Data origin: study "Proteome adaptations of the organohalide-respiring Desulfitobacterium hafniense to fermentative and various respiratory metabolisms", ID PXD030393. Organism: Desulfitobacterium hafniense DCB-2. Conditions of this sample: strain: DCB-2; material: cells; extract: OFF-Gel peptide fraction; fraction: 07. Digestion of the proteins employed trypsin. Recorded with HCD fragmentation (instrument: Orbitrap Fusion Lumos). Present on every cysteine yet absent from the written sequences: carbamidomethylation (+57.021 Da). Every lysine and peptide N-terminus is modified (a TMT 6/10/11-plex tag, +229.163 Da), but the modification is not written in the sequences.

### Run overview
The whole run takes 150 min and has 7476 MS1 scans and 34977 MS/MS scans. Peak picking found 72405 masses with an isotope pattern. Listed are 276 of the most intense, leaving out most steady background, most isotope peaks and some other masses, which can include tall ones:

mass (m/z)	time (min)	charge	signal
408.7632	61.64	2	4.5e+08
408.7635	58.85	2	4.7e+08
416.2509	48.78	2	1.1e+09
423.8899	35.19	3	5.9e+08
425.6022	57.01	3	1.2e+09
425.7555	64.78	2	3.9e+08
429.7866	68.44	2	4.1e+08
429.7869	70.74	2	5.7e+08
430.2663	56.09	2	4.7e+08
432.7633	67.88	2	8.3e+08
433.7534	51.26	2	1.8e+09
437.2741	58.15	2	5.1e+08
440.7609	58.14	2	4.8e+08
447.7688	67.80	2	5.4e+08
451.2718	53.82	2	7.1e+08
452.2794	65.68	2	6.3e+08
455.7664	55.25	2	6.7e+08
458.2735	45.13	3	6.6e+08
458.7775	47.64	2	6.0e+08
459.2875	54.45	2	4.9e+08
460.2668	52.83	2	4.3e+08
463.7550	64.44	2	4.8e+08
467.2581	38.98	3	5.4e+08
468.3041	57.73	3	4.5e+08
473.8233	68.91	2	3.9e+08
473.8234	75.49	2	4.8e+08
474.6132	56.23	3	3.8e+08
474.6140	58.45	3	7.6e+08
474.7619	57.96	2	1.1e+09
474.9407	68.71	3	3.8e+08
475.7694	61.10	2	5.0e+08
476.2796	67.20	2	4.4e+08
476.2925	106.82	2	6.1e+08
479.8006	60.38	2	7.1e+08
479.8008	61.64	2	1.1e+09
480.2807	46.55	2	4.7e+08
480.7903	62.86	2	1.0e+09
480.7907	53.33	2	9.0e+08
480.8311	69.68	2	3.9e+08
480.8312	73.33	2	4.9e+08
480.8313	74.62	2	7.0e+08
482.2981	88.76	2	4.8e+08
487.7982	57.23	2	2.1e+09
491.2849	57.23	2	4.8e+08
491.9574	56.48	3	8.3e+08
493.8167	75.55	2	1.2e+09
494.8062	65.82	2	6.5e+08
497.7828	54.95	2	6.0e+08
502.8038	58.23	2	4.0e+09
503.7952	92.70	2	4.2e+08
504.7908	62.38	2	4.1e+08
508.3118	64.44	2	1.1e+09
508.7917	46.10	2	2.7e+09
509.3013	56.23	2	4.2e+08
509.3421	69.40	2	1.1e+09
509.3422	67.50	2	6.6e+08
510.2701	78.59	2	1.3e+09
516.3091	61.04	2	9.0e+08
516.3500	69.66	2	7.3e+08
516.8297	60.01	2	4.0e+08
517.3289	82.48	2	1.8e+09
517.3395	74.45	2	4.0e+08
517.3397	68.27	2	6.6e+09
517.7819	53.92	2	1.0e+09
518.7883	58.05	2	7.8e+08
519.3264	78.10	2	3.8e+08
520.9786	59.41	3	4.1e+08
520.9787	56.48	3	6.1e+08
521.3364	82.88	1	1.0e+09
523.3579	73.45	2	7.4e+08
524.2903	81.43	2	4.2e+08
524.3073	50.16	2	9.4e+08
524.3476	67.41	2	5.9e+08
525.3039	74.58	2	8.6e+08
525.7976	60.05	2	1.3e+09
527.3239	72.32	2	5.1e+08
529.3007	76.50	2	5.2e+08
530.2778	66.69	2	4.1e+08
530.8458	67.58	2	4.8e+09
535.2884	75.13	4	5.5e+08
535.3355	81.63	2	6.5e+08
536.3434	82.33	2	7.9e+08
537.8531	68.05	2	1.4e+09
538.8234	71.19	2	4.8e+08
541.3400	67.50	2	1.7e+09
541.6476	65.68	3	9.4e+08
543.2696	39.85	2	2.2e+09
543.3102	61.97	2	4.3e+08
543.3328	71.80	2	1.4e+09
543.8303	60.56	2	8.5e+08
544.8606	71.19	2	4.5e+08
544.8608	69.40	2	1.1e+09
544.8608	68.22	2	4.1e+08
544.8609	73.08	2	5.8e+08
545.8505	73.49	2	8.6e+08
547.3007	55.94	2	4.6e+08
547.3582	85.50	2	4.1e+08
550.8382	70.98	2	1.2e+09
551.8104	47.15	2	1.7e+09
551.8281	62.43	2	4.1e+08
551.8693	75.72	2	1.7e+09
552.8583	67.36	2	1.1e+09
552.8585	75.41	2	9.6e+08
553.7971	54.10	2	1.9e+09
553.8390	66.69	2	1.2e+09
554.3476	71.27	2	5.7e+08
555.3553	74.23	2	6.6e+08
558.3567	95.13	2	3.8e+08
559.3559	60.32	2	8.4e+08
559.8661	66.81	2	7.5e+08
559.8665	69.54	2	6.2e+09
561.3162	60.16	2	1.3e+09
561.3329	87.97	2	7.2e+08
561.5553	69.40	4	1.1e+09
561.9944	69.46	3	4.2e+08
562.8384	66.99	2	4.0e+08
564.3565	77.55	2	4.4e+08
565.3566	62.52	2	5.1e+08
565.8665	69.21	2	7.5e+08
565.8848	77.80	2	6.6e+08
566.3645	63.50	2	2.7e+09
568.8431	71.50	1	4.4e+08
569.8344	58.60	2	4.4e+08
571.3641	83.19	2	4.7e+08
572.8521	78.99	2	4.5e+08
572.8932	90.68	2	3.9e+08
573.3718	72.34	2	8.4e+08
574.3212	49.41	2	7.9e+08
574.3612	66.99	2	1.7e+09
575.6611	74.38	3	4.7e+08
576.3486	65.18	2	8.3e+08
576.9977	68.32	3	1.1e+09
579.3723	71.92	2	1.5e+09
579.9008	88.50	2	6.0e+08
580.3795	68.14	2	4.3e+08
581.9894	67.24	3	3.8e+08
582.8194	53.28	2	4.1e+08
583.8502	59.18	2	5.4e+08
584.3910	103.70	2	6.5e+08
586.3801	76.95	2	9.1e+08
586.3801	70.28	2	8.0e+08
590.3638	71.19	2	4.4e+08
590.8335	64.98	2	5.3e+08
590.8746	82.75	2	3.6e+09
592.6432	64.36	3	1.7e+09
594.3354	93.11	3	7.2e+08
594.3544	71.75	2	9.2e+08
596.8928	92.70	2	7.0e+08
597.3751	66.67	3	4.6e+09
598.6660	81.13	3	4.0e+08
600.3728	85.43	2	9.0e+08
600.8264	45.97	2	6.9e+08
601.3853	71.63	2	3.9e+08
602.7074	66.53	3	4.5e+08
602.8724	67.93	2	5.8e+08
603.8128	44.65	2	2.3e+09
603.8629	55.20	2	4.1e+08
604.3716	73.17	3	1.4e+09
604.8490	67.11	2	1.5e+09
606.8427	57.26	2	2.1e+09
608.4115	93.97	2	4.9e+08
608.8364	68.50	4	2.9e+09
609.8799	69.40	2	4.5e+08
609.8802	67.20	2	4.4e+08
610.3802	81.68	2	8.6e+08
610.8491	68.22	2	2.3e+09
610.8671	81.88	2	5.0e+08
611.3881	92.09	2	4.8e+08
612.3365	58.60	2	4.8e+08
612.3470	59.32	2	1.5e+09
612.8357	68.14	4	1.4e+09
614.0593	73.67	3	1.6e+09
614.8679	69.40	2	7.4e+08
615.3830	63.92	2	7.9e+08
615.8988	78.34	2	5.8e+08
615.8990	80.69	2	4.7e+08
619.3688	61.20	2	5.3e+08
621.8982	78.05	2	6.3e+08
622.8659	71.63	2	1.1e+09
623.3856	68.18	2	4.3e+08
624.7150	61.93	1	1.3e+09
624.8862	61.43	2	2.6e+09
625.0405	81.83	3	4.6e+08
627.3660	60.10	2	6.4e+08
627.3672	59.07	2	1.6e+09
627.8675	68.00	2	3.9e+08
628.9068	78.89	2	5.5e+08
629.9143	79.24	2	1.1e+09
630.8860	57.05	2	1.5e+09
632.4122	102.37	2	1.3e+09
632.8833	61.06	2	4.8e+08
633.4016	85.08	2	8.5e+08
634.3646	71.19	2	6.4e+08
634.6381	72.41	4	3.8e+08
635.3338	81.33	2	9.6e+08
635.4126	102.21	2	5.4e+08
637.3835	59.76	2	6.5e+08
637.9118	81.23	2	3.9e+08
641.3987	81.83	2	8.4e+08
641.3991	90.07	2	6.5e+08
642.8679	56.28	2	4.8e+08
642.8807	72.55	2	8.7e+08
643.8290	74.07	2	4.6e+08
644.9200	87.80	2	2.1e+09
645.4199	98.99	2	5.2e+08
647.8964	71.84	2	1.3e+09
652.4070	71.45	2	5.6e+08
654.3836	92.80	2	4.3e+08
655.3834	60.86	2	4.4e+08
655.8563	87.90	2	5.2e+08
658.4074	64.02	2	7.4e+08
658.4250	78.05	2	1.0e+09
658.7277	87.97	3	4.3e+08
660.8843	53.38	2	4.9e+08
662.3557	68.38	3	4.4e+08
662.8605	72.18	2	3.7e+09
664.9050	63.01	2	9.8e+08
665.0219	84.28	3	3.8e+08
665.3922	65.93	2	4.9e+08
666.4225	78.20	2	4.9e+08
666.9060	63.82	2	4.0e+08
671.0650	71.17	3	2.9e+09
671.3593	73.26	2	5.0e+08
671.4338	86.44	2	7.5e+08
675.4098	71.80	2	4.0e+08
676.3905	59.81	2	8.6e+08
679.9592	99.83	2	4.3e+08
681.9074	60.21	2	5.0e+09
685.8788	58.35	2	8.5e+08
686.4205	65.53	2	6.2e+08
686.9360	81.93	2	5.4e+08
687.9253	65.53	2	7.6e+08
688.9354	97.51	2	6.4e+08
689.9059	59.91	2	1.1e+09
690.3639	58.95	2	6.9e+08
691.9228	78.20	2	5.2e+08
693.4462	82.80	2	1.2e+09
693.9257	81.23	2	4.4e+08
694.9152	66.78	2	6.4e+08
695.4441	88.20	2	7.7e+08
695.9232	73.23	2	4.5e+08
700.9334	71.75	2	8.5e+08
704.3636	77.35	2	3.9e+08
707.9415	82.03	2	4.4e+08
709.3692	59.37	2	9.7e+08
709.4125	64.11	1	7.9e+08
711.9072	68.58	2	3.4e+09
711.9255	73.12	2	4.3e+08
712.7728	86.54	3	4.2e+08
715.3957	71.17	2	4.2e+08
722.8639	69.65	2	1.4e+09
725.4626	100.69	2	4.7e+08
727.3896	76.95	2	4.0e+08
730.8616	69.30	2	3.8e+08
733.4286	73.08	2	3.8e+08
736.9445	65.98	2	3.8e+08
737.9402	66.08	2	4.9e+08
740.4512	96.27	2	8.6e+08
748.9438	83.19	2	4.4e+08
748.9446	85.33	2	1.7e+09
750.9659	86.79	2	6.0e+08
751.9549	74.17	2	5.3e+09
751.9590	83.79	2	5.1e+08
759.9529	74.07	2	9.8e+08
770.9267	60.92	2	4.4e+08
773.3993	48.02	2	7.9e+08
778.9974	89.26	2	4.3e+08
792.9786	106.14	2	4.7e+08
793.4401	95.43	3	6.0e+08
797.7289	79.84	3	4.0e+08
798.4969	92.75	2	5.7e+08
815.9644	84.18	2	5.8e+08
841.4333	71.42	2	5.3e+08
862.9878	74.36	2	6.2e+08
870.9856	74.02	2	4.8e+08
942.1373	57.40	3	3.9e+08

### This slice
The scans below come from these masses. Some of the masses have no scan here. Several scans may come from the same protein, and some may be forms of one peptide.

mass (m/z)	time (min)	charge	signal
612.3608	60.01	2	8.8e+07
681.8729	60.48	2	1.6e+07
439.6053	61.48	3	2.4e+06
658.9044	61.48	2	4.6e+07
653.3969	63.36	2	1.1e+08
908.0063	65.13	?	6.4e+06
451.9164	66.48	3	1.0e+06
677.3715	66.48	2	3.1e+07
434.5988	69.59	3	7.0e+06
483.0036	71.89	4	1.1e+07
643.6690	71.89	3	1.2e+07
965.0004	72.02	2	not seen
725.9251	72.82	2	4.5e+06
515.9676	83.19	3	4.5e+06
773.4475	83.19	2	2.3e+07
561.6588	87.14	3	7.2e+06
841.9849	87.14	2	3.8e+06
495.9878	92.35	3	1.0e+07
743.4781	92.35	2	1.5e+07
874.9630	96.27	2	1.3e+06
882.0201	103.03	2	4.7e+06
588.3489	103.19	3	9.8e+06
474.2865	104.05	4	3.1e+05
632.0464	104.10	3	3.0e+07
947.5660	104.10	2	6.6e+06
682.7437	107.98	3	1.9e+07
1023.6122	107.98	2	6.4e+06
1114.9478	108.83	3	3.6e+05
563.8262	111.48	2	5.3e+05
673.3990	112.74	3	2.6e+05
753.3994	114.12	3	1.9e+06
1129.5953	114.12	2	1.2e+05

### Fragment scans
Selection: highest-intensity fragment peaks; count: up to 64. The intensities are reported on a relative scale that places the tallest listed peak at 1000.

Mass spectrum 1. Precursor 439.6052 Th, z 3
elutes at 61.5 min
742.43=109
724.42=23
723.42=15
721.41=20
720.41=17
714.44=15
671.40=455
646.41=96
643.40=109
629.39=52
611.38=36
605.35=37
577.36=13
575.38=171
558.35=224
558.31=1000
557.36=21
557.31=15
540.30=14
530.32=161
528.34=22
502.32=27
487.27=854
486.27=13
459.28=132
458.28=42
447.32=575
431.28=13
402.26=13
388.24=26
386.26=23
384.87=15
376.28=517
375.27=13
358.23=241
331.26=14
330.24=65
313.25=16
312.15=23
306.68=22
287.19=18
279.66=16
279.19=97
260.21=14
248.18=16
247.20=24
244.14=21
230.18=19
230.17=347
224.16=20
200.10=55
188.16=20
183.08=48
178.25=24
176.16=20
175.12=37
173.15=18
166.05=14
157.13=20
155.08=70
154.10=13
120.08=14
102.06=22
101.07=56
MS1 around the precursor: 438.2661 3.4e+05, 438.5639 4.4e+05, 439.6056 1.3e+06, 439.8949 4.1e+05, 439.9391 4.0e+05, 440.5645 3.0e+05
Potential peptides:
  QEALAQAK [0.99]
Source protein: Glutamyl-tRNA(Gln) amidotransferase subunit A (gatA, B8FP46)
Fragment ions: y1+ = 376.28; y2+ = 447.32; y2++ = 224.16; y3+ = 575.38; y4+ = 646.41; b1+ = 358.23; b2+ = 487.27; b3+ = 558.31; b4+ = 671.40; b5+ = 742.43; y3-H2O+ = 557.36; y3-NH3+ = 558.35; y4-NH3+ = 629.39; b3-H2O+ = 540.30; b5-H2O+ = 724.42; a1+ = 330.24; a2+ = 459.28; a3+ = 530.32; a4+ = 643.40; a5+ = 714.44; internal AQ = 200.10; imm. Q = 101.07; imm. E = 102.06; intact tag = 230.17

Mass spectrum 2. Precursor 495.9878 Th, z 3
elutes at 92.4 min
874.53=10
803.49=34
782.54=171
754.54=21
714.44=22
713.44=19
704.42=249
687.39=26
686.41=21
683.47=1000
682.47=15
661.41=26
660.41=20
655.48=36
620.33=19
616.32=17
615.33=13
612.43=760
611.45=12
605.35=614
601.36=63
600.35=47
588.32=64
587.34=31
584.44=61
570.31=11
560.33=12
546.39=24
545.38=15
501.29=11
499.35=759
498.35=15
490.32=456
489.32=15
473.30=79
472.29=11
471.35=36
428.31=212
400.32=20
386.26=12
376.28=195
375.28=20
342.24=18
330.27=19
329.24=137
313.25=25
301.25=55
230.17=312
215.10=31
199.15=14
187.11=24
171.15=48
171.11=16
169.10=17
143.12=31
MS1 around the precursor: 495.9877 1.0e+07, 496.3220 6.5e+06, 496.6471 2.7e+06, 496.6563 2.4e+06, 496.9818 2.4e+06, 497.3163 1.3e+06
Potential peptides:
  VVAIAVVDNK [0.99]
Source protein: DNA gyrase subunit A (gyrA, B8FXX1)
Fragment ions: y1+ = 376.28; y2+ = 490.32; y3+ = 605.35; y4+ = 704.42; y5+ = 803.49; y6+ = 874.53; b1+ = 329.24; b2+ = 428.31; b3+ = 499.35; b4+ = 612.43; b5+ = 683.47; b6+ = 782.54; y2-NH3+ = 473.30; y3-H2O+ = 587.34; y3-NH3+ = 588.32; y4-H2O+ = 686.41; y4-NH3+ = 687.39; a1+ = 301.25; a2+ = 400.32; a3+ = 471.35; a4+ = 584.44; a5+ = 655.48; a6+ = 754.54; internal VA-CO = 143.12; internal VA = 171.11; internal VV-CO = 171.15; internal VD-CO = 187.11; internal VV = 199.15; internal VD = 215.10; intact tag = 230.17

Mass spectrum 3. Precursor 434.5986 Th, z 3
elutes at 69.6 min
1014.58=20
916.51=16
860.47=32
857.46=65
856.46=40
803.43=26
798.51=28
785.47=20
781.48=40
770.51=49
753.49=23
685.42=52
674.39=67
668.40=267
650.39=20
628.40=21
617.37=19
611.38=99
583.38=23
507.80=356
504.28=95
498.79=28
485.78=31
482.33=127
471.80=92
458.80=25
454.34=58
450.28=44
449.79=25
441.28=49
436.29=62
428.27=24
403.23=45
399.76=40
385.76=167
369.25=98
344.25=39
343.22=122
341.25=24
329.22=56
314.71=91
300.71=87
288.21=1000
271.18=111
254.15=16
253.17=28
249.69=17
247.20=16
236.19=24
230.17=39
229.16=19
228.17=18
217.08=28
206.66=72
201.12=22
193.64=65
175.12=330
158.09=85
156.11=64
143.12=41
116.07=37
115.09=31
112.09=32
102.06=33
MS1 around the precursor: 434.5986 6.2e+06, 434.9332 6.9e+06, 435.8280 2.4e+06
Potential peptides:
  RIEGITDLR [0.99]
Source protein: DNA gyrase subunit A (gyrA, B8FXX1)
Fragment ions: y1+ = 175.12; y2+ = 288.21; y3+ = 403.23; y4+ = 504.28; y5+ = 617.37; y6+ = 674.39; y7+ = 803.43; y8+ = 916.51; b1++ = 193.64; b3+ = 628.40; b3++ = 314.71; b4+ = 685.42; b4++ = 343.22; b5+ = 798.51; b5++ = 399.76; b6++ = 450.28; b7+ = 1014.58; b7++ = 507.80; y1-NH3+ = 158.09; y2-NH3+ = 271.18; b2-NH3+ = 482.33; b3-NH3+ = 611.38; b4-NH3+ = 668.40; b5-NH3+ = 781.48; b6-H2O++ = 441.28; b7-H2O++ = 498.79; a5+ = 770.51; internal TD = 217.08; imm. E = 102.06; imm. R-NH3 = 112.09; intact tag = 230.17

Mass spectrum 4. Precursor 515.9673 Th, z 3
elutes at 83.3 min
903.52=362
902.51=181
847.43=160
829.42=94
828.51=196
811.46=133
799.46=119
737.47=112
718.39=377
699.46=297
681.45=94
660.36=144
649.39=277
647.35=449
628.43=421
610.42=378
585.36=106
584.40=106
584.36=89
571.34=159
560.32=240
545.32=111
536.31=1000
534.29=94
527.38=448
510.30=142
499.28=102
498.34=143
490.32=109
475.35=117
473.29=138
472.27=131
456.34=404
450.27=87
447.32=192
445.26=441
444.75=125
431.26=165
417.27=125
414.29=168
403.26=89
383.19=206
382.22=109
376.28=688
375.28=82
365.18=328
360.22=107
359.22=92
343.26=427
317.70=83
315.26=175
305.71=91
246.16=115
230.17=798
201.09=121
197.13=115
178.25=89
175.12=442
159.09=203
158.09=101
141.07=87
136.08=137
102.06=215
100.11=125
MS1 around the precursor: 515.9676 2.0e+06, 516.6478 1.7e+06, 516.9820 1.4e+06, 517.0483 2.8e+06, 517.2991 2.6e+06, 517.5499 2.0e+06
Potential peptides:
  LIATAEASSNLAR [0.99]
Source protein: Glutamyl-tRNA(Gln) amidotransferase subunit A (gatA, B8FP46)
Fragment ions: y1+ = 175.12; y2+ = 246.16; y4+ = 473.29; y5+ = 560.32; y6+ = 647.35; y7+ = 718.39; y8+ = 847.43; b1+ = 343.26; b2+ = 456.34; b3+ = 527.38; b4+ = 628.43; b5+ = 699.46; b6+ = 828.51; y1-NH3+ = 158.09; y8-H2O+ = 829.42; b4-H2O+ = 610.42; b5-H2O+ = 681.45; a1+ = 315.26; imm. E = 102.06; intact tag = 230.17

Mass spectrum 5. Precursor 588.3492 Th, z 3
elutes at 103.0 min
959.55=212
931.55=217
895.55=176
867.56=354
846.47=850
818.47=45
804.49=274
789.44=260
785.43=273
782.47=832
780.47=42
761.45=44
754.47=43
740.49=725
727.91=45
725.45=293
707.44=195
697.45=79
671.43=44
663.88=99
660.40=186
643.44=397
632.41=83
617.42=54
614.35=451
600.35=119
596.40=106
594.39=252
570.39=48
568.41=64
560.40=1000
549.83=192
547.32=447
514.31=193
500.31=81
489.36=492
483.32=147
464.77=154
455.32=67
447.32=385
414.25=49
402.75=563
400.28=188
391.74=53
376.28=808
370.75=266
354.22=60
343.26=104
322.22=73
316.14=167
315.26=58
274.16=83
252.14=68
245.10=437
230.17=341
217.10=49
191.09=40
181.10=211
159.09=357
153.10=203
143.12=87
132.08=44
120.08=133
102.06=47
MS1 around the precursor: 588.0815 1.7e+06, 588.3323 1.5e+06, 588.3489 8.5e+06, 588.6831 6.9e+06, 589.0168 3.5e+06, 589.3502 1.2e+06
Potential peptides:
  LGM(ox)LEGIPM(ox)ALK [0.99]
Source protein: Glutamyl-tRNA(Gln) amidotransferase subunit A (gatA, B8FP46)
Fragment ions: y1+ = 376.28; y2+ = 489.36; y3+ = 560.40; y4+ = 707.44; y4++ = 354.22; y5+ = 804.49; y5++ = 402.75; b1+ = 343.26; b2+ = 400.28; b3+ = 547.32; b4+ = 660.40; b5+ = 789.44; b6+ = 846.47; b7+ = 959.55; y4-CH4SO+ = 643.44; y4-CH4SO++ = 322.22; y5-CH4SO+ = 740.49; y5-CH4SO++ = 370.75; y9-NH3++ = 600.35; b3-CH4SO+ = 483.32; b4-CH4SO+ = 596.40; b5-CH4SO+ = 725.45; b6-CH4SO+ = 782.47; b7-CH4SO+ = 895.55; a1+ = 315.26; a4+ = 632.41; a5+ = 761.45; a6+ = 818.47; a7+ = 931.55; internal PM(ox)-CO = 217.10; internal PM(ox) = 245.10; internal PM(ox)A = 316.14; imm. E = 102.06; intact tag = 230.17

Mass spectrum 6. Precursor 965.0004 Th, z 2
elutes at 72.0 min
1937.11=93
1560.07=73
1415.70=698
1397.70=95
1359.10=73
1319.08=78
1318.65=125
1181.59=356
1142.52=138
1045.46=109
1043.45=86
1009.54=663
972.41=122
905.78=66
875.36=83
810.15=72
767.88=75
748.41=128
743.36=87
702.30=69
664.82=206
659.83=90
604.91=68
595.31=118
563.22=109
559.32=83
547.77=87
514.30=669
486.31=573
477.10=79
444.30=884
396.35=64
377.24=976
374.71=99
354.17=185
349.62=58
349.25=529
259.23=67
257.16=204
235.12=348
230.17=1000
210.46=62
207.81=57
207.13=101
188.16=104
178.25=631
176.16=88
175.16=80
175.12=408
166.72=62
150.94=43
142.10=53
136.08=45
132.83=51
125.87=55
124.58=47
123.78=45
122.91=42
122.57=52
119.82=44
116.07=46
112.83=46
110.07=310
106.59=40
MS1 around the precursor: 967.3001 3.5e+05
Potential peptides:
  FHPHGDSSIYDAVVR [0.99]
Source protein: DNA gyrase subunit A (gyrA, B8FXX1)
Fragment ions: y1+ = 175.12; y4+ = 444.30; y5+ = 559.32; y9+ = 1009.54; y11+ = 1181.59; y12+ = 1318.65; y12++ = 659.83; y13+ = 1415.70; b1+ = 377.24; b2+ = 514.30; b4+ = 748.41; b8++ = 547.77; b11++ = 743.36; y2-NH3+ = 257.16; y13-H2O+ = 1397.70; y14-H2O++ = 767.88; b9-H2O++ = 595.31; a1+ = 349.25; a2+ = 486.31; internal HP-CO = 207.13; internal HP = 235.12; imm. H = 110.07; imm. Y = 136.08; intact tag = 230.17

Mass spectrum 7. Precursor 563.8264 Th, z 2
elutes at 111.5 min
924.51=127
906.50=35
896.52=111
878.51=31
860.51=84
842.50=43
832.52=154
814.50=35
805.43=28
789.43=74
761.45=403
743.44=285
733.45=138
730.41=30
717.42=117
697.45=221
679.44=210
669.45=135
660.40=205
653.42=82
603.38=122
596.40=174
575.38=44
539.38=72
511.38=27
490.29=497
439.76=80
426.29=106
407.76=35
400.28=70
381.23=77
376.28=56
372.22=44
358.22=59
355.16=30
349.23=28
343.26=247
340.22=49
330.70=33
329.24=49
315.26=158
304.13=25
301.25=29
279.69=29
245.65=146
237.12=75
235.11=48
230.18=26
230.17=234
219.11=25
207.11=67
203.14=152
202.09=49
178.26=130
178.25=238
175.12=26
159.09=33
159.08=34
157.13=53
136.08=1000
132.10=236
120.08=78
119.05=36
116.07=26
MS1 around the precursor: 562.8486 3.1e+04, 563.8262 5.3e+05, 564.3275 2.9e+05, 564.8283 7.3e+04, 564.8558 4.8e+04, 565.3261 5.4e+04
Potential peptides:
  IM(ox)LGTYAL [0.99]
Source protein: Glutamyl-tRNA(Gln) amidotransferase subunit A (gatA, B8FP46)
Fragment ions: y1+ = 132.10; y2+ = 203.14; b1+ = 343.26; b2+ = 490.29; b3+ = 603.38; b4+ = 660.40; b5+ = 761.45; b6+ = 924.51; b2-CH4SO+ = 426.29; b3-CH4SO+ = 539.38; b4-CH4SO+ = 596.40; b5-CH4SO+ = 697.45; b5-H2O+ = 743.44; b6-CH4SO+ = 860.51; b6-H2O+ = 906.50; a1+ = 315.26; a3+ = 575.38; a5+ = 733.45; a6+ = 896.52; internal GT = 159.08; internal YA-CO = 207.11; internal YA = 235.11; imm. Y = 136.08; intact tag = 230.17

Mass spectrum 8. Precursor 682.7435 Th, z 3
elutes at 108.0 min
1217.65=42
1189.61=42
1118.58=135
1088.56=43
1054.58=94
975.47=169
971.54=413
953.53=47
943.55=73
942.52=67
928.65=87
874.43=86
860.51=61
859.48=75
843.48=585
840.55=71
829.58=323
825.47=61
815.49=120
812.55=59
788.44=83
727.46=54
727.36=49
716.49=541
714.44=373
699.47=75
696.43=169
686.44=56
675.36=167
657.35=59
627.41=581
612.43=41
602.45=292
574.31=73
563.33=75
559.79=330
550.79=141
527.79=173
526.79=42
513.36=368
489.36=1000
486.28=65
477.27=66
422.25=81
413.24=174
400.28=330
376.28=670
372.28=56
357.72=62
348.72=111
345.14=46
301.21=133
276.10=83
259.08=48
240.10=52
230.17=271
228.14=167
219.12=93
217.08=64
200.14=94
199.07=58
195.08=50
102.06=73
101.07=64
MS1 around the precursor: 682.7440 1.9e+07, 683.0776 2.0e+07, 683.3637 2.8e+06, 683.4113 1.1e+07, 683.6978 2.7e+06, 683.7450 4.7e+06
Potential peptides:
  AVLNSEQM(ox)VLNIIK [0.99]
Source protein: DNA gyrase subunit A (gyrA, B8FXX1)
Fragment ions: y1+ = 376.28; y2+ = 489.36; y3+ = 602.45; y4+ = 716.49; y5+ = 829.58; y6+ = 928.65; b1+ = 301.21; b2+ = 400.28; b3+ = 513.36; b4+ = 627.41; b5+ = 714.44; b6+ = 843.48; b7+ = 971.54; b8+ = 1118.58; b9+ = 1217.65; y4-NH3+ = 699.47; y5-NH3+ = 812.55; b5-H2O+ = 696.43; b6-H2O+ = 825.47; b7-H2O+ = 953.53; b8-CH4SO+ = 1054.58; a2+ = 372.28; a5+ = 686.44; a6+ = 815.49; a7+ = 943.55; internal SE-H2O = 199.07; internal LN-CO = 200.14; internal SE = 217.08; internal LN = 228.14; internal QM(ox) = 276.10; internal SEQ = 345.14; imm. Q = 101.07; imm. E = 102.06; intact tag = 230.17
Probably mixed in: ESQTLATITFQNYFR/3 at m/z 683.36, with b3+ = 574.31; b4+ = 675.36; y5+ = 727.36; b5+ = 788.44; b6+ = 859.48; y6+ = 874.43; y7+ = 975.47; y8+ = 1088.56; y9+ = 1189.61

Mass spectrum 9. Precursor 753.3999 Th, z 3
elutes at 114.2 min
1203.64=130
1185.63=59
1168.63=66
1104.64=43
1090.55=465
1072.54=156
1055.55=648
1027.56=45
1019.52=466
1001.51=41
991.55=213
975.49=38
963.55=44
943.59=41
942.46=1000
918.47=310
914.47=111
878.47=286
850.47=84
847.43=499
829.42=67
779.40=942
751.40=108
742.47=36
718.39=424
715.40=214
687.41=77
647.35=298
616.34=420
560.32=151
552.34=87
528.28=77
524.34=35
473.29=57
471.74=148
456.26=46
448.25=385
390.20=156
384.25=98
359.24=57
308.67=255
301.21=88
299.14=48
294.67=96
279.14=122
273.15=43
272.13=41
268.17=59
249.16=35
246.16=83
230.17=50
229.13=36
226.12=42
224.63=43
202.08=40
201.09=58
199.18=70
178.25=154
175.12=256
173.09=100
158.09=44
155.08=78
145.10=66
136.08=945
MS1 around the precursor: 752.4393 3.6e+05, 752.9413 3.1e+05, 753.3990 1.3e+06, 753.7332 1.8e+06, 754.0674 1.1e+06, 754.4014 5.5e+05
Relative to scan 4, this peptide measures about 712.30 Da heavier. The peaks in common include that scan's y1+, y2+, y4+, y5+, y6+, y7+ and y8+. Moved by the same mass: scan 4's b1+ to 1055.55 (b7+ here), b2+ to 1168.63 (b8+ here).
Potential peptides:
  AM(ox)PAYYLIATAEASSNLAR [0.99]
Source protein: Glutamyl-tRNA(Gln) amidotransferase subunit A (gatA, B8FP46)
Fragment ions: y1+ = 175.12; y2+ = 246.16; y3+ = 359.24; y4+ = 473.29; y5+ = 560.32; y6+ = 647.35; y7+ = 718.39; y8+ = 847.43; y9+ = 918.47; y10+ = 1019.52; y11+ = 1090.55; y12+ = 1203.64; b1+ = 301.21; b2+ = 448.25; b4+ = 616.34; b5+ = 779.40; b6+ = 942.46; b7+ = 1055.55; b8+ = 1168.63; y1-NH3+ = 158.09; y2-NH3+ = 229.13; y4-NH3+ = 456.26; y8-H2O+ = 829.42; y10-H2O+ = 1001.51; y11-H2O+ = 1072.54; y12-H2O+ = 1185.63; b2-CH4SO+ = 384.25; b4-CH4SO+ = 552.34; b5-CH4SO+ = 715.40; b6-CH4SO+ = 878.47; b7-CH4SO+ = 991.55; b8-CH4SO+ = 1104.64; a5+ = 751.40; a6+ = 914.47; a7+ = 1027.56; internal AT-CO = 145.10; internal AT-H2O = 155.08; internal AT = 173.09; internal AE = 201.09; internal SN = 202.08; internal AEA = 272.13; imm. Y = 136.08; intact tag = 230.17

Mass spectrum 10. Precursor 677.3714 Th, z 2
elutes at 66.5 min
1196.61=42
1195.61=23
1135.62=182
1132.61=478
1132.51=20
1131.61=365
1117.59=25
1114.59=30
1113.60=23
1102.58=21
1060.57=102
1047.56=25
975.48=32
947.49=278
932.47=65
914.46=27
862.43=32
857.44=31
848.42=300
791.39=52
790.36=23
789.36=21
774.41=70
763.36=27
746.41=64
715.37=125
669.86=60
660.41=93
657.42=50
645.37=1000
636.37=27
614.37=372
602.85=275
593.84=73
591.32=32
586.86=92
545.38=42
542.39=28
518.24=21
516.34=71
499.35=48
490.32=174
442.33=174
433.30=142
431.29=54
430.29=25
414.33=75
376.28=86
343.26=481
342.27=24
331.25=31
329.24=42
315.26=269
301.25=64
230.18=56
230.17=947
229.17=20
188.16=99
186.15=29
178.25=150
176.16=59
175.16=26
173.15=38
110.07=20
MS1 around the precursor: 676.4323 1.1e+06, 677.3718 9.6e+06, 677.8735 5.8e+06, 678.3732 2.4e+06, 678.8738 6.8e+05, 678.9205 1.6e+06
Potential peptides:
  LVGDCM(ox)GK [0.99]
Source protein: DNA gyrase subunit A (gyrA, B8FXX1)
Fragment ions: y1+ = 376.28; y2+ = 433.30; b1+ = 343.26; b2+ = 442.33; b3+ = 499.35; b4+ = 614.37; b5+ = 774.41; y3-CH4SO+ = 516.34; y5-CH4SO+ = 791.39; y6-CH4SO+ = 848.42; y7-CH4SO+ = 947.49; b6-CH4SO+ = 857.44; b7-CH4SO+ = 914.46; a1+ = 315.26; a2+ = 414.33; a5+ = 746.41; precursor-CH4SO++ = 645.37; intact tag = 230.17

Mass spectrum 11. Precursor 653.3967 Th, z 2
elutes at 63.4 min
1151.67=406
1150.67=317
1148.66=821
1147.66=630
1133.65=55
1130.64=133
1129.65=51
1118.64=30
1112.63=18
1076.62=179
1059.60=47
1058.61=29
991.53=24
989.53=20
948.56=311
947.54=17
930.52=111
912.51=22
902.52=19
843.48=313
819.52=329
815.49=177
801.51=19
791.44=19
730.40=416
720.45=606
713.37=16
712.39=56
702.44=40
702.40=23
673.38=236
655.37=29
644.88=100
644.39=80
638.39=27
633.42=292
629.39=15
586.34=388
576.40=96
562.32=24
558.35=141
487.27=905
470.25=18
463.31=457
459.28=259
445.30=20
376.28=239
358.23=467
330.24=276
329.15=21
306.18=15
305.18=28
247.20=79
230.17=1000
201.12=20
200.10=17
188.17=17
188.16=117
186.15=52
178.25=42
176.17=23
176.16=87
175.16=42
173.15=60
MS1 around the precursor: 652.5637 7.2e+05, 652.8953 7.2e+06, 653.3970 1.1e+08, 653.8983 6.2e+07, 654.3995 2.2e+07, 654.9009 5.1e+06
Potential peptides:
  QEVSGISK [0.99]
Source protein: DNA gyrase subunit A (gyrA, B8FXX1)
Fragment ions: y1+ = 376.28; y2+ = 463.31; y3+ = 576.40; y4+ = 633.42; y5+ = 720.45; y6+ = 819.52; y7+ = 948.56; b1+ = 358.23; b2+ = 487.27; b3+ = 586.34; b4+ = 673.38; b5+ = 730.40; b6+ = 843.48; b7+ = 930.52; y2-H2O+ = 445.30; y5-H2O+ = 702.44; y6-H2O+ = 801.51; b2-NH3+ = 470.25; b4-H2O+ = 655.37; b5-H2O+ = 712.39; b5-NH3+ = 713.37; b7-H2O+ = 912.51; a1+ = 330.24; a2+ = 459.28; a3+ = 558.35; a5+ = 702.40; a6+ = 815.49; a7+ = 902.52; precursor-H2O++ = 644.39; precursor-NH3++ = 644.88; internal IS = 201.12; intact tag = 230.17

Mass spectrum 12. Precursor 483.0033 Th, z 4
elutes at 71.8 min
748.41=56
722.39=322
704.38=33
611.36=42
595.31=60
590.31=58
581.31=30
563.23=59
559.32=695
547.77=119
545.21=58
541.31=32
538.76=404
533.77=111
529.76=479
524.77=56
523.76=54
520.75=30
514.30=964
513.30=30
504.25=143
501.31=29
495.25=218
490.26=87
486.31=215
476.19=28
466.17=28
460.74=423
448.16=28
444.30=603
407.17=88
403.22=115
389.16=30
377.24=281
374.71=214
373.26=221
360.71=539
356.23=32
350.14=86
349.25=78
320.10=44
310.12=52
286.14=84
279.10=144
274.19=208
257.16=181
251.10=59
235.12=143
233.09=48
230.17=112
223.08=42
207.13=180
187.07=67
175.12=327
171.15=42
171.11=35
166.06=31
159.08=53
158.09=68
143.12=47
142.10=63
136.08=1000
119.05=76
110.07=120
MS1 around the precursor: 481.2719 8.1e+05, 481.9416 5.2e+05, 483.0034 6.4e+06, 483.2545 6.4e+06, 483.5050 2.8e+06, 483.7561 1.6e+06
Same neutral mass as scan 6, in a different charge state and at about the same time. Shared peaks include that scan's b1+, b2+, b4+, b8++, y1+, y4+ and y5+.
Potential peptides:
  FHPHGDSSIYDAVVR [0.99]
Source protein: DNA gyrase subunit A (gyrA, B8FXX1)
Fragment ions: y1+ = 175.12; y2+ = 274.19; y3+ = 373.26; y4+ = 444.30; y5+ = 559.32; y6+ = 722.39; b1+ = 377.24; b2+ = 514.30; b3+ = 611.36; b4+ = 748.41; b4++ = 374.71; b5++ = 403.22; b6++ = 460.74; b7++ = 504.25; b8++ = 547.77; y1-NH3+ = 158.09; y2-NH3+ = 257.16; y3-NH3+ = 356.23; y5-H2O+ = 541.31; y6-H2O+ = 704.38; b7-H2O++ = 495.25; b8-H2O++ = 538.76; b9-H2O++ = 595.31; a1+ = 349.25; a2+ = 486.31; internal AV-CO = 143.12; internal DA-CO = 159.08; internal AV = 171.11; internal DA = 187.07; internal HP-CO = 207.13; internal HP = 235.12; internal YD-CO = 251.10; internal YD = 279.10; internal DAV = 286.14; internal HGD = 310.12; internal YDA = 350.14; internal PHGD = 407.17; imm. H = 110.07; imm. Y = 136.08; intact tag = 230.17

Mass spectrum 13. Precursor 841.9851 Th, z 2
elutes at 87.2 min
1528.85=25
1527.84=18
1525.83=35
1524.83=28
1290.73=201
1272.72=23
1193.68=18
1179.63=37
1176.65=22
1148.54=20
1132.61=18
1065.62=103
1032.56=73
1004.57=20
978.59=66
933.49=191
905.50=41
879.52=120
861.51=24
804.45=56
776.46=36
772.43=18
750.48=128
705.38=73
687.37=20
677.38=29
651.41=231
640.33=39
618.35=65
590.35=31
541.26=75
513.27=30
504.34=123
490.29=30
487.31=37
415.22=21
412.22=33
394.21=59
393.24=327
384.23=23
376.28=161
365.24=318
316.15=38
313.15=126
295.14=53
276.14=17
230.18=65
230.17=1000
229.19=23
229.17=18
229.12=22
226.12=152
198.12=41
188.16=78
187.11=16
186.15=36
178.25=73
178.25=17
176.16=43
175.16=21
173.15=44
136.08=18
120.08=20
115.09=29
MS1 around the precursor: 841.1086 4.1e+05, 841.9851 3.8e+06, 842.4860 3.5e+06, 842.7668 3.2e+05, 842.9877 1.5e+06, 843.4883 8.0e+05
Potential peptides:
  YPQSVEVFQK [0.99]
Source protein: DUF1858 domain-containing protein (Dhaf_1071, B8FZQ7)
Fragment ions: y1+ = 376.28; y2+ = 504.34; y3+ = 651.41; y4+ = 750.48; y5+ = 879.52; y6+ = 978.59; y7+ = 1065.62; y8+ = 1193.68; y9+ = 1290.73; b1+ = 393.24; b2+ = 490.29; b3+ = 618.35; b4+ = 705.38; b5+ = 804.45; b6+ = 933.49; b7+ = 1032.56; b8+ = 1179.63; y2-NH3+ = 487.31; y5-H2O+ = 861.51; y8-NH3+ = 1176.65; y9-H2O+ = 1272.72; b4-H2O+ = 687.37; a1+ = 365.24; a3+ = 590.35; a4+ = 677.38; a5+ = 776.46; a6+ = 905.50; a7+ = 1004.57; internal SV = 187.11; internal PQ-CO = 198.12; internal PQ = 226.12; internal VE = 229.12; internal FQ = 276.14; internal PQS-H2O = 295.14; internal PQS = 313.15; internal SVE = 316.15; internal PQSV = 412.22; internal SVEV = 415.22; internal PQSVE = 541.26; internal PQSVEV = 640.33; imm. F = 120.08; imm. Y = 136.08; intact tag = 230.17

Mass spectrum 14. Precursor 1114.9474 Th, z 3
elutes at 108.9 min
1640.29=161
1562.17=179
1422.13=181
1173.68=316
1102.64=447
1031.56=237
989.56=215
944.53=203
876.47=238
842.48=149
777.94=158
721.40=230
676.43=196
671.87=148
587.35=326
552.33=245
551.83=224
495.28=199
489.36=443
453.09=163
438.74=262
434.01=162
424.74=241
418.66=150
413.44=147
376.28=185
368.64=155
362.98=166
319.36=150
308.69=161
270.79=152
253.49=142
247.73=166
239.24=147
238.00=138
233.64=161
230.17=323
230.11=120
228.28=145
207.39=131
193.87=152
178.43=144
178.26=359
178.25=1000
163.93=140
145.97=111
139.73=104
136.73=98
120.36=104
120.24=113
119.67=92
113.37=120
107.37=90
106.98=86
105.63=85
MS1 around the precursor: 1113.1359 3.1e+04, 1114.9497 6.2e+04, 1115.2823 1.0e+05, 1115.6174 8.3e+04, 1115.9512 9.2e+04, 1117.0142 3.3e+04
Potential peptides: not identified

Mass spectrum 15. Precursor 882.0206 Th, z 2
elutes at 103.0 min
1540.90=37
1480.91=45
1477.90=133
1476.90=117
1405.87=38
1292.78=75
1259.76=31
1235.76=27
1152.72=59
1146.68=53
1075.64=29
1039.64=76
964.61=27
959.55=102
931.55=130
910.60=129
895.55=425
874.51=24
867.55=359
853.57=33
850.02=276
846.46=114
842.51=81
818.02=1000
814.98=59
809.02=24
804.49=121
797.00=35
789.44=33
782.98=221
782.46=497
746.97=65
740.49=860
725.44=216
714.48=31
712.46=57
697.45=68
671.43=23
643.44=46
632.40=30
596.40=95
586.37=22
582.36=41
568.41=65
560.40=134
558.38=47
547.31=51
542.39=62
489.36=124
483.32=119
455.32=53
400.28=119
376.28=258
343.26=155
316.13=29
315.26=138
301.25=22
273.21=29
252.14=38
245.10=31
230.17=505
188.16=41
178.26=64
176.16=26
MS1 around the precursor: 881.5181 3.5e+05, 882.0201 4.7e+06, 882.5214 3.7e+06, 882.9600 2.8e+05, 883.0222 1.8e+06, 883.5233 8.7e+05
The same neutral mass as scan 5, at another charge and at about the same time. Recurring here: scan 5's b3+, b5+, b6+, b7+, y1+, y2+, y3+ and y5+.
Potential peptides:
  LGM(ox)LEGIPM(ox)ALK [0.99]
Source protein: Glutamyl-tRNA(Gln) amidotransferase subunit A (gatA, B8FP46)
Fragment ions: y1+ = 376.28; y2+ = 489.36; y3+ = 560.40; y5+ = 804.49; b1+ = 343.26; b2+ = 400.28; b3+ = 547.31; b5+ = 789.44; b6+ = 846.46; b7+ = 959.55; y3-H2O+ = 542.39; y4-CH4SO+ = 643.44; y5-CH4SO+ = 740.49; y6-CH4SO+ = 853.57; y7-CH4SO+ = 910.60; y8-CH4SO+ = 1039.64; y9-CH4SO+ = 1152.72; b3-CH4SO+ = 483.32; b4-CH4SO+ = 596.40; b5-CH4SO+ = 725.44; b6-CH4SO+ = 782.46; b7-CH4SO+ = 895.55; a1+ = 315.26; a7+ = 931.55; precursor-CH4SO++ = 850.02; intact tag = 230.17

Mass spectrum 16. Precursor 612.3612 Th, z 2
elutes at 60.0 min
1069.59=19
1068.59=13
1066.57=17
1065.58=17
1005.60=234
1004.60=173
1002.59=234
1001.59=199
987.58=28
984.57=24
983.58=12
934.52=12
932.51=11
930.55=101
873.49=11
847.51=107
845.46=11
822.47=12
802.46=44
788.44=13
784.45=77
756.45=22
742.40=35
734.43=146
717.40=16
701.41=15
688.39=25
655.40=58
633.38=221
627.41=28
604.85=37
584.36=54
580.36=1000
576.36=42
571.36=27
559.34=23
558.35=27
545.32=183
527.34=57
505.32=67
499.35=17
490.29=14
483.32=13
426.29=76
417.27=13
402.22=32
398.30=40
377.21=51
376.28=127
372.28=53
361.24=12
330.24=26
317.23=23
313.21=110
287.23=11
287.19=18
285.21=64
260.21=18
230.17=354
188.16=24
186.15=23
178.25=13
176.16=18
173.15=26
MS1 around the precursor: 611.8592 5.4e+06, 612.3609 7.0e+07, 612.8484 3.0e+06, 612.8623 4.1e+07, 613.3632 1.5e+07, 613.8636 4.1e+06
Potential peptides:
  M(ox)LTGAEK [0.99]
Source protein: DUF1858 domain-containing protein (Dhaf_1071, B8FZQ7)
Fragment ions: y1+ = 376.28; y2+ = 505.32; y3+ = 576.36; y4+ = 633.38; y5+ = 734.43; y6+ = 847.51; b1+ = 377.21; b2+ = 490.29; y3-H2O+ = 558.35; y3-NH3+ = 559.34; y5-NH3+ = 717.40; b2-CH4SO+ = 426.29; b3-CH4SO+ = 527.34; b4-CH4SO+ = 584.36; b5-CH4SO+ = 655.40; b6-CH4SO+ = 784.45; precursor-CH4SO++ = 580.36; intact tag = 230.17

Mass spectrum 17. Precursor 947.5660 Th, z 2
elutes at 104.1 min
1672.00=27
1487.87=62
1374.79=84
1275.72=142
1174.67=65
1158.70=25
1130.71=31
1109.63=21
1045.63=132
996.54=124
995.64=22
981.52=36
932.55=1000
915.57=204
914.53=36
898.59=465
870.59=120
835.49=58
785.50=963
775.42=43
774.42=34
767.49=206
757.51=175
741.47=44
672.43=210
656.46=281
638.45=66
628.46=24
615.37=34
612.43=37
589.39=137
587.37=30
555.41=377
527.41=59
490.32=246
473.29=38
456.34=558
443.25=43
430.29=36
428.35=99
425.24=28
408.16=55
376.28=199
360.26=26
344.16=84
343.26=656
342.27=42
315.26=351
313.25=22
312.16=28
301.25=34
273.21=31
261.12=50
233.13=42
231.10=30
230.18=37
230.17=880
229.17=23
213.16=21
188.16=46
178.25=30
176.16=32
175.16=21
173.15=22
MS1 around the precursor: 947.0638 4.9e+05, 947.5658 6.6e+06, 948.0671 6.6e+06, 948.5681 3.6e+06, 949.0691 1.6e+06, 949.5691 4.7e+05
Potential peptides:
  IIVTEIPYM(ox)VNK [0.99]
Source protein: DNA gyrase subunit A (gyrA, B8FXX1)
Fragment ions: y1+ = 376.28; y2+ = 490.32; y3+ = 589.39; y6+ = 996.54; y7+ = 1109.63; b1+ = 343.26; b2+ = 456.34; b3+ = 555.41; b4+ = 656.46; b5+ = 785.50; b6+ = 898.59; b7+ = 995.64; b8+ = 1158.70; y2-NH3+ = 473.29; y4-CH4SO+ = 672.43; y5-CH4SO+ = 835.49; y6-CH4SO+ = 932.55; y7-CH4SO+ = 1045.63; y8-CH4SO+ = 1174.67; y9-CH4SO+ = 1275.72; y10-CH4SO+ = 1374.79; y11-CH4SO+ = 1487.87; b4-H2O+ = 638.45; b5-H2O+ = 767.49; a1+ = 315.26; a2+ = 428.35; a3+ = 527.41; a4+ = 628.46; a5+ = 757.51; a6+ = 870.59; a8+ = 1130.71; precursor-CH4SO++ = 915.57; internal IV = 213.16; internal TE = 231.10; internal PY-CO = 233.13; internal PY = 261.12; internal PYM(ox) = 408.16; internal IVTE = 443.25; intact tag = 230.17

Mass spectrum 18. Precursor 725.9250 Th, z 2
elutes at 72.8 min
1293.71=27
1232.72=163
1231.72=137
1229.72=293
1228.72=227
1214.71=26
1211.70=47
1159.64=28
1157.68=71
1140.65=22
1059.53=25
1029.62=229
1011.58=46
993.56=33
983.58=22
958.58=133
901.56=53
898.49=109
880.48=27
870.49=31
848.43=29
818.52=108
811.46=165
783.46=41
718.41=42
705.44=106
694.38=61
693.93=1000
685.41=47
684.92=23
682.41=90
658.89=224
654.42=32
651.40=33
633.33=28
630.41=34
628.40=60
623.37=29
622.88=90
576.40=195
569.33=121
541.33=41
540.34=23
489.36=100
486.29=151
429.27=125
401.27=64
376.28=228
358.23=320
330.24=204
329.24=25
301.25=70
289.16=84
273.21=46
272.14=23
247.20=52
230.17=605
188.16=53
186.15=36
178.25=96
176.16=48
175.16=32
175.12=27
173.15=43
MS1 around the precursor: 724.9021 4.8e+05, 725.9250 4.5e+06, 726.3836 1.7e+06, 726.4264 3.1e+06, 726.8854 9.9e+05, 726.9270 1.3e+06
Potential peptides:
  QAGM(ox)LESLK [0.99]
Source protein: DUF2232 domain-containing protein (Dhaf_4932, B8G0J0)
Fragment ions: y1+ = 376.28; y2+ = 489.36; y3+ = 576.40; y4+ = 705.44; y5+ = 818.52; b1+ = 358.23; b2+ = 429.27; b3+ = 486.29; b4+ = 633.33; y6-CH4SO+ = 901.56; y7-CH4SO+ = 958.58; y8-CH4SO+ = 1029.62; b4-CH4SO+ = 569.33; b5-CH4SO+ = 682.41; b6-CH4SO+ = 811.46; b7-CH4SO+ = 898.49; b8-CH4SO+ = 1011.58; a1+ = 330.24; a2+ = 401.27; precursor-CH4SO++ = 693.93; intact tag = 230.17

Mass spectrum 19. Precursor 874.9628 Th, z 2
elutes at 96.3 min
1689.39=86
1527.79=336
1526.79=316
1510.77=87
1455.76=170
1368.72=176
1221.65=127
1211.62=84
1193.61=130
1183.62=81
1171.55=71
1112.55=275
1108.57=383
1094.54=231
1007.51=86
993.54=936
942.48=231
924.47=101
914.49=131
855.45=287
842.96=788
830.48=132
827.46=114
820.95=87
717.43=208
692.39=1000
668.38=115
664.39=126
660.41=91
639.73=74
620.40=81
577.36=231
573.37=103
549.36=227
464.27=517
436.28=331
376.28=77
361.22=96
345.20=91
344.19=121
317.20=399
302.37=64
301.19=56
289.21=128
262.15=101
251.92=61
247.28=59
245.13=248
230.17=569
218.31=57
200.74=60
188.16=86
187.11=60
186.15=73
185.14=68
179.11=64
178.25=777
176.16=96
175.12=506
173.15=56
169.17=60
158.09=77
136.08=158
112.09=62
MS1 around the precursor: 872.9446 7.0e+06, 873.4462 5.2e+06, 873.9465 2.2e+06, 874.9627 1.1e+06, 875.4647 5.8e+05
Potential peptides:
  SFIDYSM(ox)SVIVSR [0.99]
Source protein: DNA gyrase subunit A (gyrA, B8FXX1)
Fragment ions: y1+ = 175.12; y2+ = 262.15; y3+ = 361.22; y5+ = 573.37; y6+ = 660.41; b1+ = 317.20; b2+ = 464.27; b3+ = 577.36; b4+ = 692.39; b5+ = 855.45; b6+ = 942.48; y1-NH3+ = 158.09; y2-NH3+ = 245.13; y3-NH3+ = 344.19; y8-CH4SO+ = 830.48; y9-CH4SO+ = 993.54; y10-CH4SO+ = 1108.57; y11-CH4SO+ = 1221.65; y12-CH4SO+ = 1368.72; b6-H2O+ = 924.47; b8-CH4SO+ = 1112.55; b9-CH4SO+ = 1211.62; a1+ = 289.21; a2+ = 436.28; a3+ = 549.36; a4+ = 664.39; a5+ = 827.46; a6+ = 914.49; precursor-CH4SO++ = 842.96; imm. R-NH3 = 112.09; imm. Y = 136.08; intact tag = 230.17

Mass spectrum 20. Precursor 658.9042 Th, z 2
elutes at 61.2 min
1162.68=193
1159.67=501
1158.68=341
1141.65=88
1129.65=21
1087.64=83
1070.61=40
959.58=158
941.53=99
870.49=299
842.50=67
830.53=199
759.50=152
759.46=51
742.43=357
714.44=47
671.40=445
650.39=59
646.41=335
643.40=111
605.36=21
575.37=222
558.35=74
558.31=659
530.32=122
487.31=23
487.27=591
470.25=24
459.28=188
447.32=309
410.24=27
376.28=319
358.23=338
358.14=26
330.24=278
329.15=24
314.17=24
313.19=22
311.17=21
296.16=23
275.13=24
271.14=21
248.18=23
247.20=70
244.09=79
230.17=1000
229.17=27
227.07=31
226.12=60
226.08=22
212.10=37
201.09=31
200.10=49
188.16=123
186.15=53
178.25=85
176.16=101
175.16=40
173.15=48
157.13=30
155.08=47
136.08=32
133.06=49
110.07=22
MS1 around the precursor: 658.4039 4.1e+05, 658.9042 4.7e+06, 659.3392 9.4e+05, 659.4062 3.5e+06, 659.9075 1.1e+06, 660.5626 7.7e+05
Same neutral mass as scan 1, at another charge and at about the same time. Recurring here: scan 1's b2+, b3+, b4+, b5+, y1+, y2+, y3+ and y4+.
Potential peptides:
  QEALAQAK [0.99]
Source protein: Glutamyl-tRNA(Gln) amidotransferase subunit A (gatA, B8FP46)
Fragment ions: y1+ = 376.28; y2+ = 447.32; y3+ = 575.37; y4+ = 646.41; y5+ = 759.50; y6+ = 830.53; y7+ = 959.58; b1+ = 358.23; b2+ = 487.27; b3+ = 558.31; b4+ = 671.40; b5+ = 742.43; b6+ = 870.49; b7+ = 941.53; y3-NH3+ = 558.35; b2-NH3+ = 470.25; a1+ = 330.24; a2+ = 459.28; a3+ = 530.32; a4+ = 643.40; a5+ = 714.44; a6+ = 842.50; precursor-NH3++ = 650.39; internal AQ = 200.10; internal EA = 201.09; internal AQA = 271.14; internal EAL-H2O = 296.16; internal LAQ = 313.19; internal EAL = 314.17; intact tag = 230.17

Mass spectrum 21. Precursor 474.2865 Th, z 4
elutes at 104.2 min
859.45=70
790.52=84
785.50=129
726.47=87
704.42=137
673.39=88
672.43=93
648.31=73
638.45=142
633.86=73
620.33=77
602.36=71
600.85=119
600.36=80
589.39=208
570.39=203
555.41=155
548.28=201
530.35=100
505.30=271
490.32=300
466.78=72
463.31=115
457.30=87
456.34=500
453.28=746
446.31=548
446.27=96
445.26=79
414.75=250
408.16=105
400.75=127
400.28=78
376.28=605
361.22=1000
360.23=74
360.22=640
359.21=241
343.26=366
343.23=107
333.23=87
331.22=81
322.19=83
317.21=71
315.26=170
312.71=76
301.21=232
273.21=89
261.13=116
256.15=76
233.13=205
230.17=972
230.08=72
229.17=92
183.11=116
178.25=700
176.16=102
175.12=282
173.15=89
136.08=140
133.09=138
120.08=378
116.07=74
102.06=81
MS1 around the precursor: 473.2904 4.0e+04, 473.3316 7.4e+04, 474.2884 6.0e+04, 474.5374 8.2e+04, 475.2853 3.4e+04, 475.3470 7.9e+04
The same neutral mass as scan 17, in a different charge state and at about the same time. Shared peaks include that scan's b1+, b2+, b3+, b5+, y1+, y2+ and y3+.
Potential peptides:
  IIVTEIPYM(ox)VNK [0.99]
Source protein: DNA gyrase subunit A (gyrA, B8FXX1)
Fragment ions: y1+ = 376.28; y2+ = 490.32; y3+ = 589.39; b1+ = 343.26; b2+ = 456.34; b3+ = 555.41; b5+ = 785.50; y4-CH4SO+ = 672.43; b4-H2O+ = 638.45; a1+ = 315.26; internal PYM(ox) = 408.16; imm. E = 102.06; imm. Y = 136.08; intact tag = 230.17

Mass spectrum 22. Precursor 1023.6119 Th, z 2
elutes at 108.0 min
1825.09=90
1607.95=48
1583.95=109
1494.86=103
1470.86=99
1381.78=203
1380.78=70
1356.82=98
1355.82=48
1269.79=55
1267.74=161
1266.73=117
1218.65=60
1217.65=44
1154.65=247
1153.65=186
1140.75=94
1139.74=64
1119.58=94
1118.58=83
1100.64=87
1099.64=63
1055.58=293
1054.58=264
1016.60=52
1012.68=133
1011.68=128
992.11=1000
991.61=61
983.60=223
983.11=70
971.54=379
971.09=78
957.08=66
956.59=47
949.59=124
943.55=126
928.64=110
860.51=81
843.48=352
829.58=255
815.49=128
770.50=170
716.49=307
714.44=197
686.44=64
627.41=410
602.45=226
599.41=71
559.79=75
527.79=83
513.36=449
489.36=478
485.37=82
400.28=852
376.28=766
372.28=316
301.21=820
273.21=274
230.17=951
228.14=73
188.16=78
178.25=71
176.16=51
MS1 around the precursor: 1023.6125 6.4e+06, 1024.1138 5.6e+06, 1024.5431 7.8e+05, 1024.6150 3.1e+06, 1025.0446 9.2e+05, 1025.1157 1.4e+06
Same neutral mass as scan 8, at another charge and at about the same time. Recurring here: that scan's b8+, b9+, y1+, y2+, y3+, y4+, y5+ and y6+.
Potential peptides:
  AVLNSEQM(ox)VLNIIK [0.99]
Source protein: DNA gyrase subunit A (gyrA, B8FXX1)
Fragment ions: y1+ = 376.28; y2+ = 489.36; y3+ = 602.45; y4+ = 716.49; y5+ = 829.58; y6+ = 928.64; b1+ = 301.21; b2+ = 400.28; b3+ = 513.36; b4+ = 627.41; b5+ = 714.44; b6+ = 843.48; b7+ = 971.54; b8+ = 1118.58; b9+ = 1217.65; y7-CH4SO+ = 1011.68; y8-CH4SO+ = 1139.74; y10-CH4SO+ = 1355.82; b8-CH4SO+ = 1054.58; b9-CH4SO+ = 1153.65; b10-CH4SO+ = 1266.73; b11-CH4SO+ = 1380.78; a1+ = 273.21; a2+ = 372.28; a3+ = 485.37; a4+ = 599.41; a5+ = 686.44; a6+ = 815.49; a7+ = 943.55; precursor-CH4SO++ = 991.61; internal LN = 228.14; intact tag = 230.17; y7-CH4SO+ isotope = 1012.68; b8-CH4SO+ isotope = 1055.58; b8+ isotope = 1119.58; b9-CH4SO+ isotope = 1154.65; b9+ isotope = 1218.65; b10-CH4SO+ isotope = 1267.74

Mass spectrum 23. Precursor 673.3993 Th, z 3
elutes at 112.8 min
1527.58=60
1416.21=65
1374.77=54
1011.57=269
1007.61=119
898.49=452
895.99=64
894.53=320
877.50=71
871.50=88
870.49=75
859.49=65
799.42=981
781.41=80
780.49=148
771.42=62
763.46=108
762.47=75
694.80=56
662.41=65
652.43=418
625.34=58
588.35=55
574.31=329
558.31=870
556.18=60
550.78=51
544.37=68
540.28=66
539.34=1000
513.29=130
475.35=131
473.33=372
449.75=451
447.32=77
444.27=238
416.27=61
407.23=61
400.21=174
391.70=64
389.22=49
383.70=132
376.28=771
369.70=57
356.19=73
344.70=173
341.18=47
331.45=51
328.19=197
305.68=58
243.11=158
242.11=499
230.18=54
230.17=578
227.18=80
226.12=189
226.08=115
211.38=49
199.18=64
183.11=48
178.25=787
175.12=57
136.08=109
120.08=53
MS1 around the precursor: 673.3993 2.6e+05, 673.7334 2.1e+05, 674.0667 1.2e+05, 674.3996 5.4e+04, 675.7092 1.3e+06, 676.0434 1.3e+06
Potential peptides:
  DVNP(ox)QVLLNQLYK [0.55]
Source protein: DNA gyrase subunit A (gyrA, B8FXX1), if the peptide is right
Fragment ions: y1+ = 376.28; y2+ = 539.34; y3+ = 652.43; y4+ = 780.49; y5+ = 894.53; y6+ = 1007.61; b2+ = 444.27; b3+ = 558.31; b5+ = 799.42; b6+ = 898.49; b7+ = 1011.57; y4-H2O+ = 762.47; y4-NH3+ = 763.46; y5-NH3+ = 877.50; b5-H2O+ = 781.41; a2+ = 416.27; a5+ = 771.42; a6+ = 870.49; internal LL-CO = 199.18; internal LL = 227.18; internal P(ox)Q = 242.11; internal NQ = 243.11; internal P(ox)QV = 341.18; internal LNQ = 356.19; imm. Y = 136.08; intact tag = 230.17

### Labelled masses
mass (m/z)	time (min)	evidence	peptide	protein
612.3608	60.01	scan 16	M(ox)LTGAEK	DUF1858 domain-containing protein (B8FZQ7)
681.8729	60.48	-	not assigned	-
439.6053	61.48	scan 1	QEALAQAK	gatA
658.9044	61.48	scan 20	QEALAQAK	gatA
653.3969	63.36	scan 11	QEVSGISK	gyrA
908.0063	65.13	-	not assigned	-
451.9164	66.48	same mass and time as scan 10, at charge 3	LVGDCM(ox)GK	gyrA
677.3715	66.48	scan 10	LVGDCM(ox)GK	gyrA
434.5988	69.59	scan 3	RIEGITDLR	gyrA
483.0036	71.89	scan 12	FHPHGDSSIYDAVVR	gyrA
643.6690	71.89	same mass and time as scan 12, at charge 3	FHPHGDSSIYDAVVR	gyrA
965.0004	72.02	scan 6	FHPHGDSSIYDAVVR	gyrA
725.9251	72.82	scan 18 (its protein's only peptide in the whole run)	QAGM(ox)LESLK	DUF2232 domain-containing protein (B8G0J0) (rests on one peptide)
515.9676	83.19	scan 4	LIATAEASSNLAR	gatA
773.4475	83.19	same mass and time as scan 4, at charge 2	LIATAEASSNLAR	gatA
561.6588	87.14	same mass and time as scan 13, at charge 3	YPQSVEVFQK	DUF1858 domain-containing protein (B8FZQ7)
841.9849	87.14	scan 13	YPQSVEVFQK	DUF1858 domain-containing protein (B8FZQ7)
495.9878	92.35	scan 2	VVAIAVVDNK	gyrA
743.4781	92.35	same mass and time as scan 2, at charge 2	VVAIAVVDNK	gyrA
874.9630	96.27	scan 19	SFIDYSM(ox)SVIVSR	gyrA
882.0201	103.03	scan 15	LGM(ox)LEGIPM(ox)ALK	gatA
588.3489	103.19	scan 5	LGM(ox)LEGIPM(ox)ALK	gatA
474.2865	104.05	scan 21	IIVTEIPYM(ox)VNK	gyrA
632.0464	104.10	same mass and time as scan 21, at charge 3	IIVTEIPYM(ox)VNK	gyrA
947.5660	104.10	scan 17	IIVTEIPYM(ox)VNK	gyrA
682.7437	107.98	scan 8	AVLNSEQM(ox)VLNIIK	gyrA
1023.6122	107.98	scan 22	AVLNSEQM(ox)VLNIIK	gyrA
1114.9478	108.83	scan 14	not assigned	-
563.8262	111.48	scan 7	IM(ox)LGTYAL	gatA
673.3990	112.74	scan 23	DVNP(ox)QVLLNQLYK (uncertain)	gyrA, if the peptide is right
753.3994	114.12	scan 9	AM(ox)PAYYLIATAEASSNLAR	gatA
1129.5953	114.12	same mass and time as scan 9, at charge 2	AM(ox)PAYYLIATAEASSNLAR	gatA

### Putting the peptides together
- Scans 1, 4, 5, 7, 9, 15 and 20: 5 peptides of Glutamyl-tRNA(Gln) amidotransferase subunit A (gatA, B8FP46). These scans cover residues 49-56, 68-79, 305-323 and 359-366 of its 491 residues.
- Scans 2, 3, 6, 8, 10, 11, 12, 17, 19, 21 and 22: 8 peptides of DNA gyrase subunit A (gyrA, B8FXX1). These scans cover residues 22-34, 71-93, 261-272, 287-295, 458-471, 777-784 and 802-811 of its 828 residues. Scan 23 may belong here too.
- Scans 13 and 16: 2 peptides of DUF1858 domain-containing protein (Dhaf_1071, B8FZQ7). These scans cover residues 1-7 and 15-24 of its 66 residues.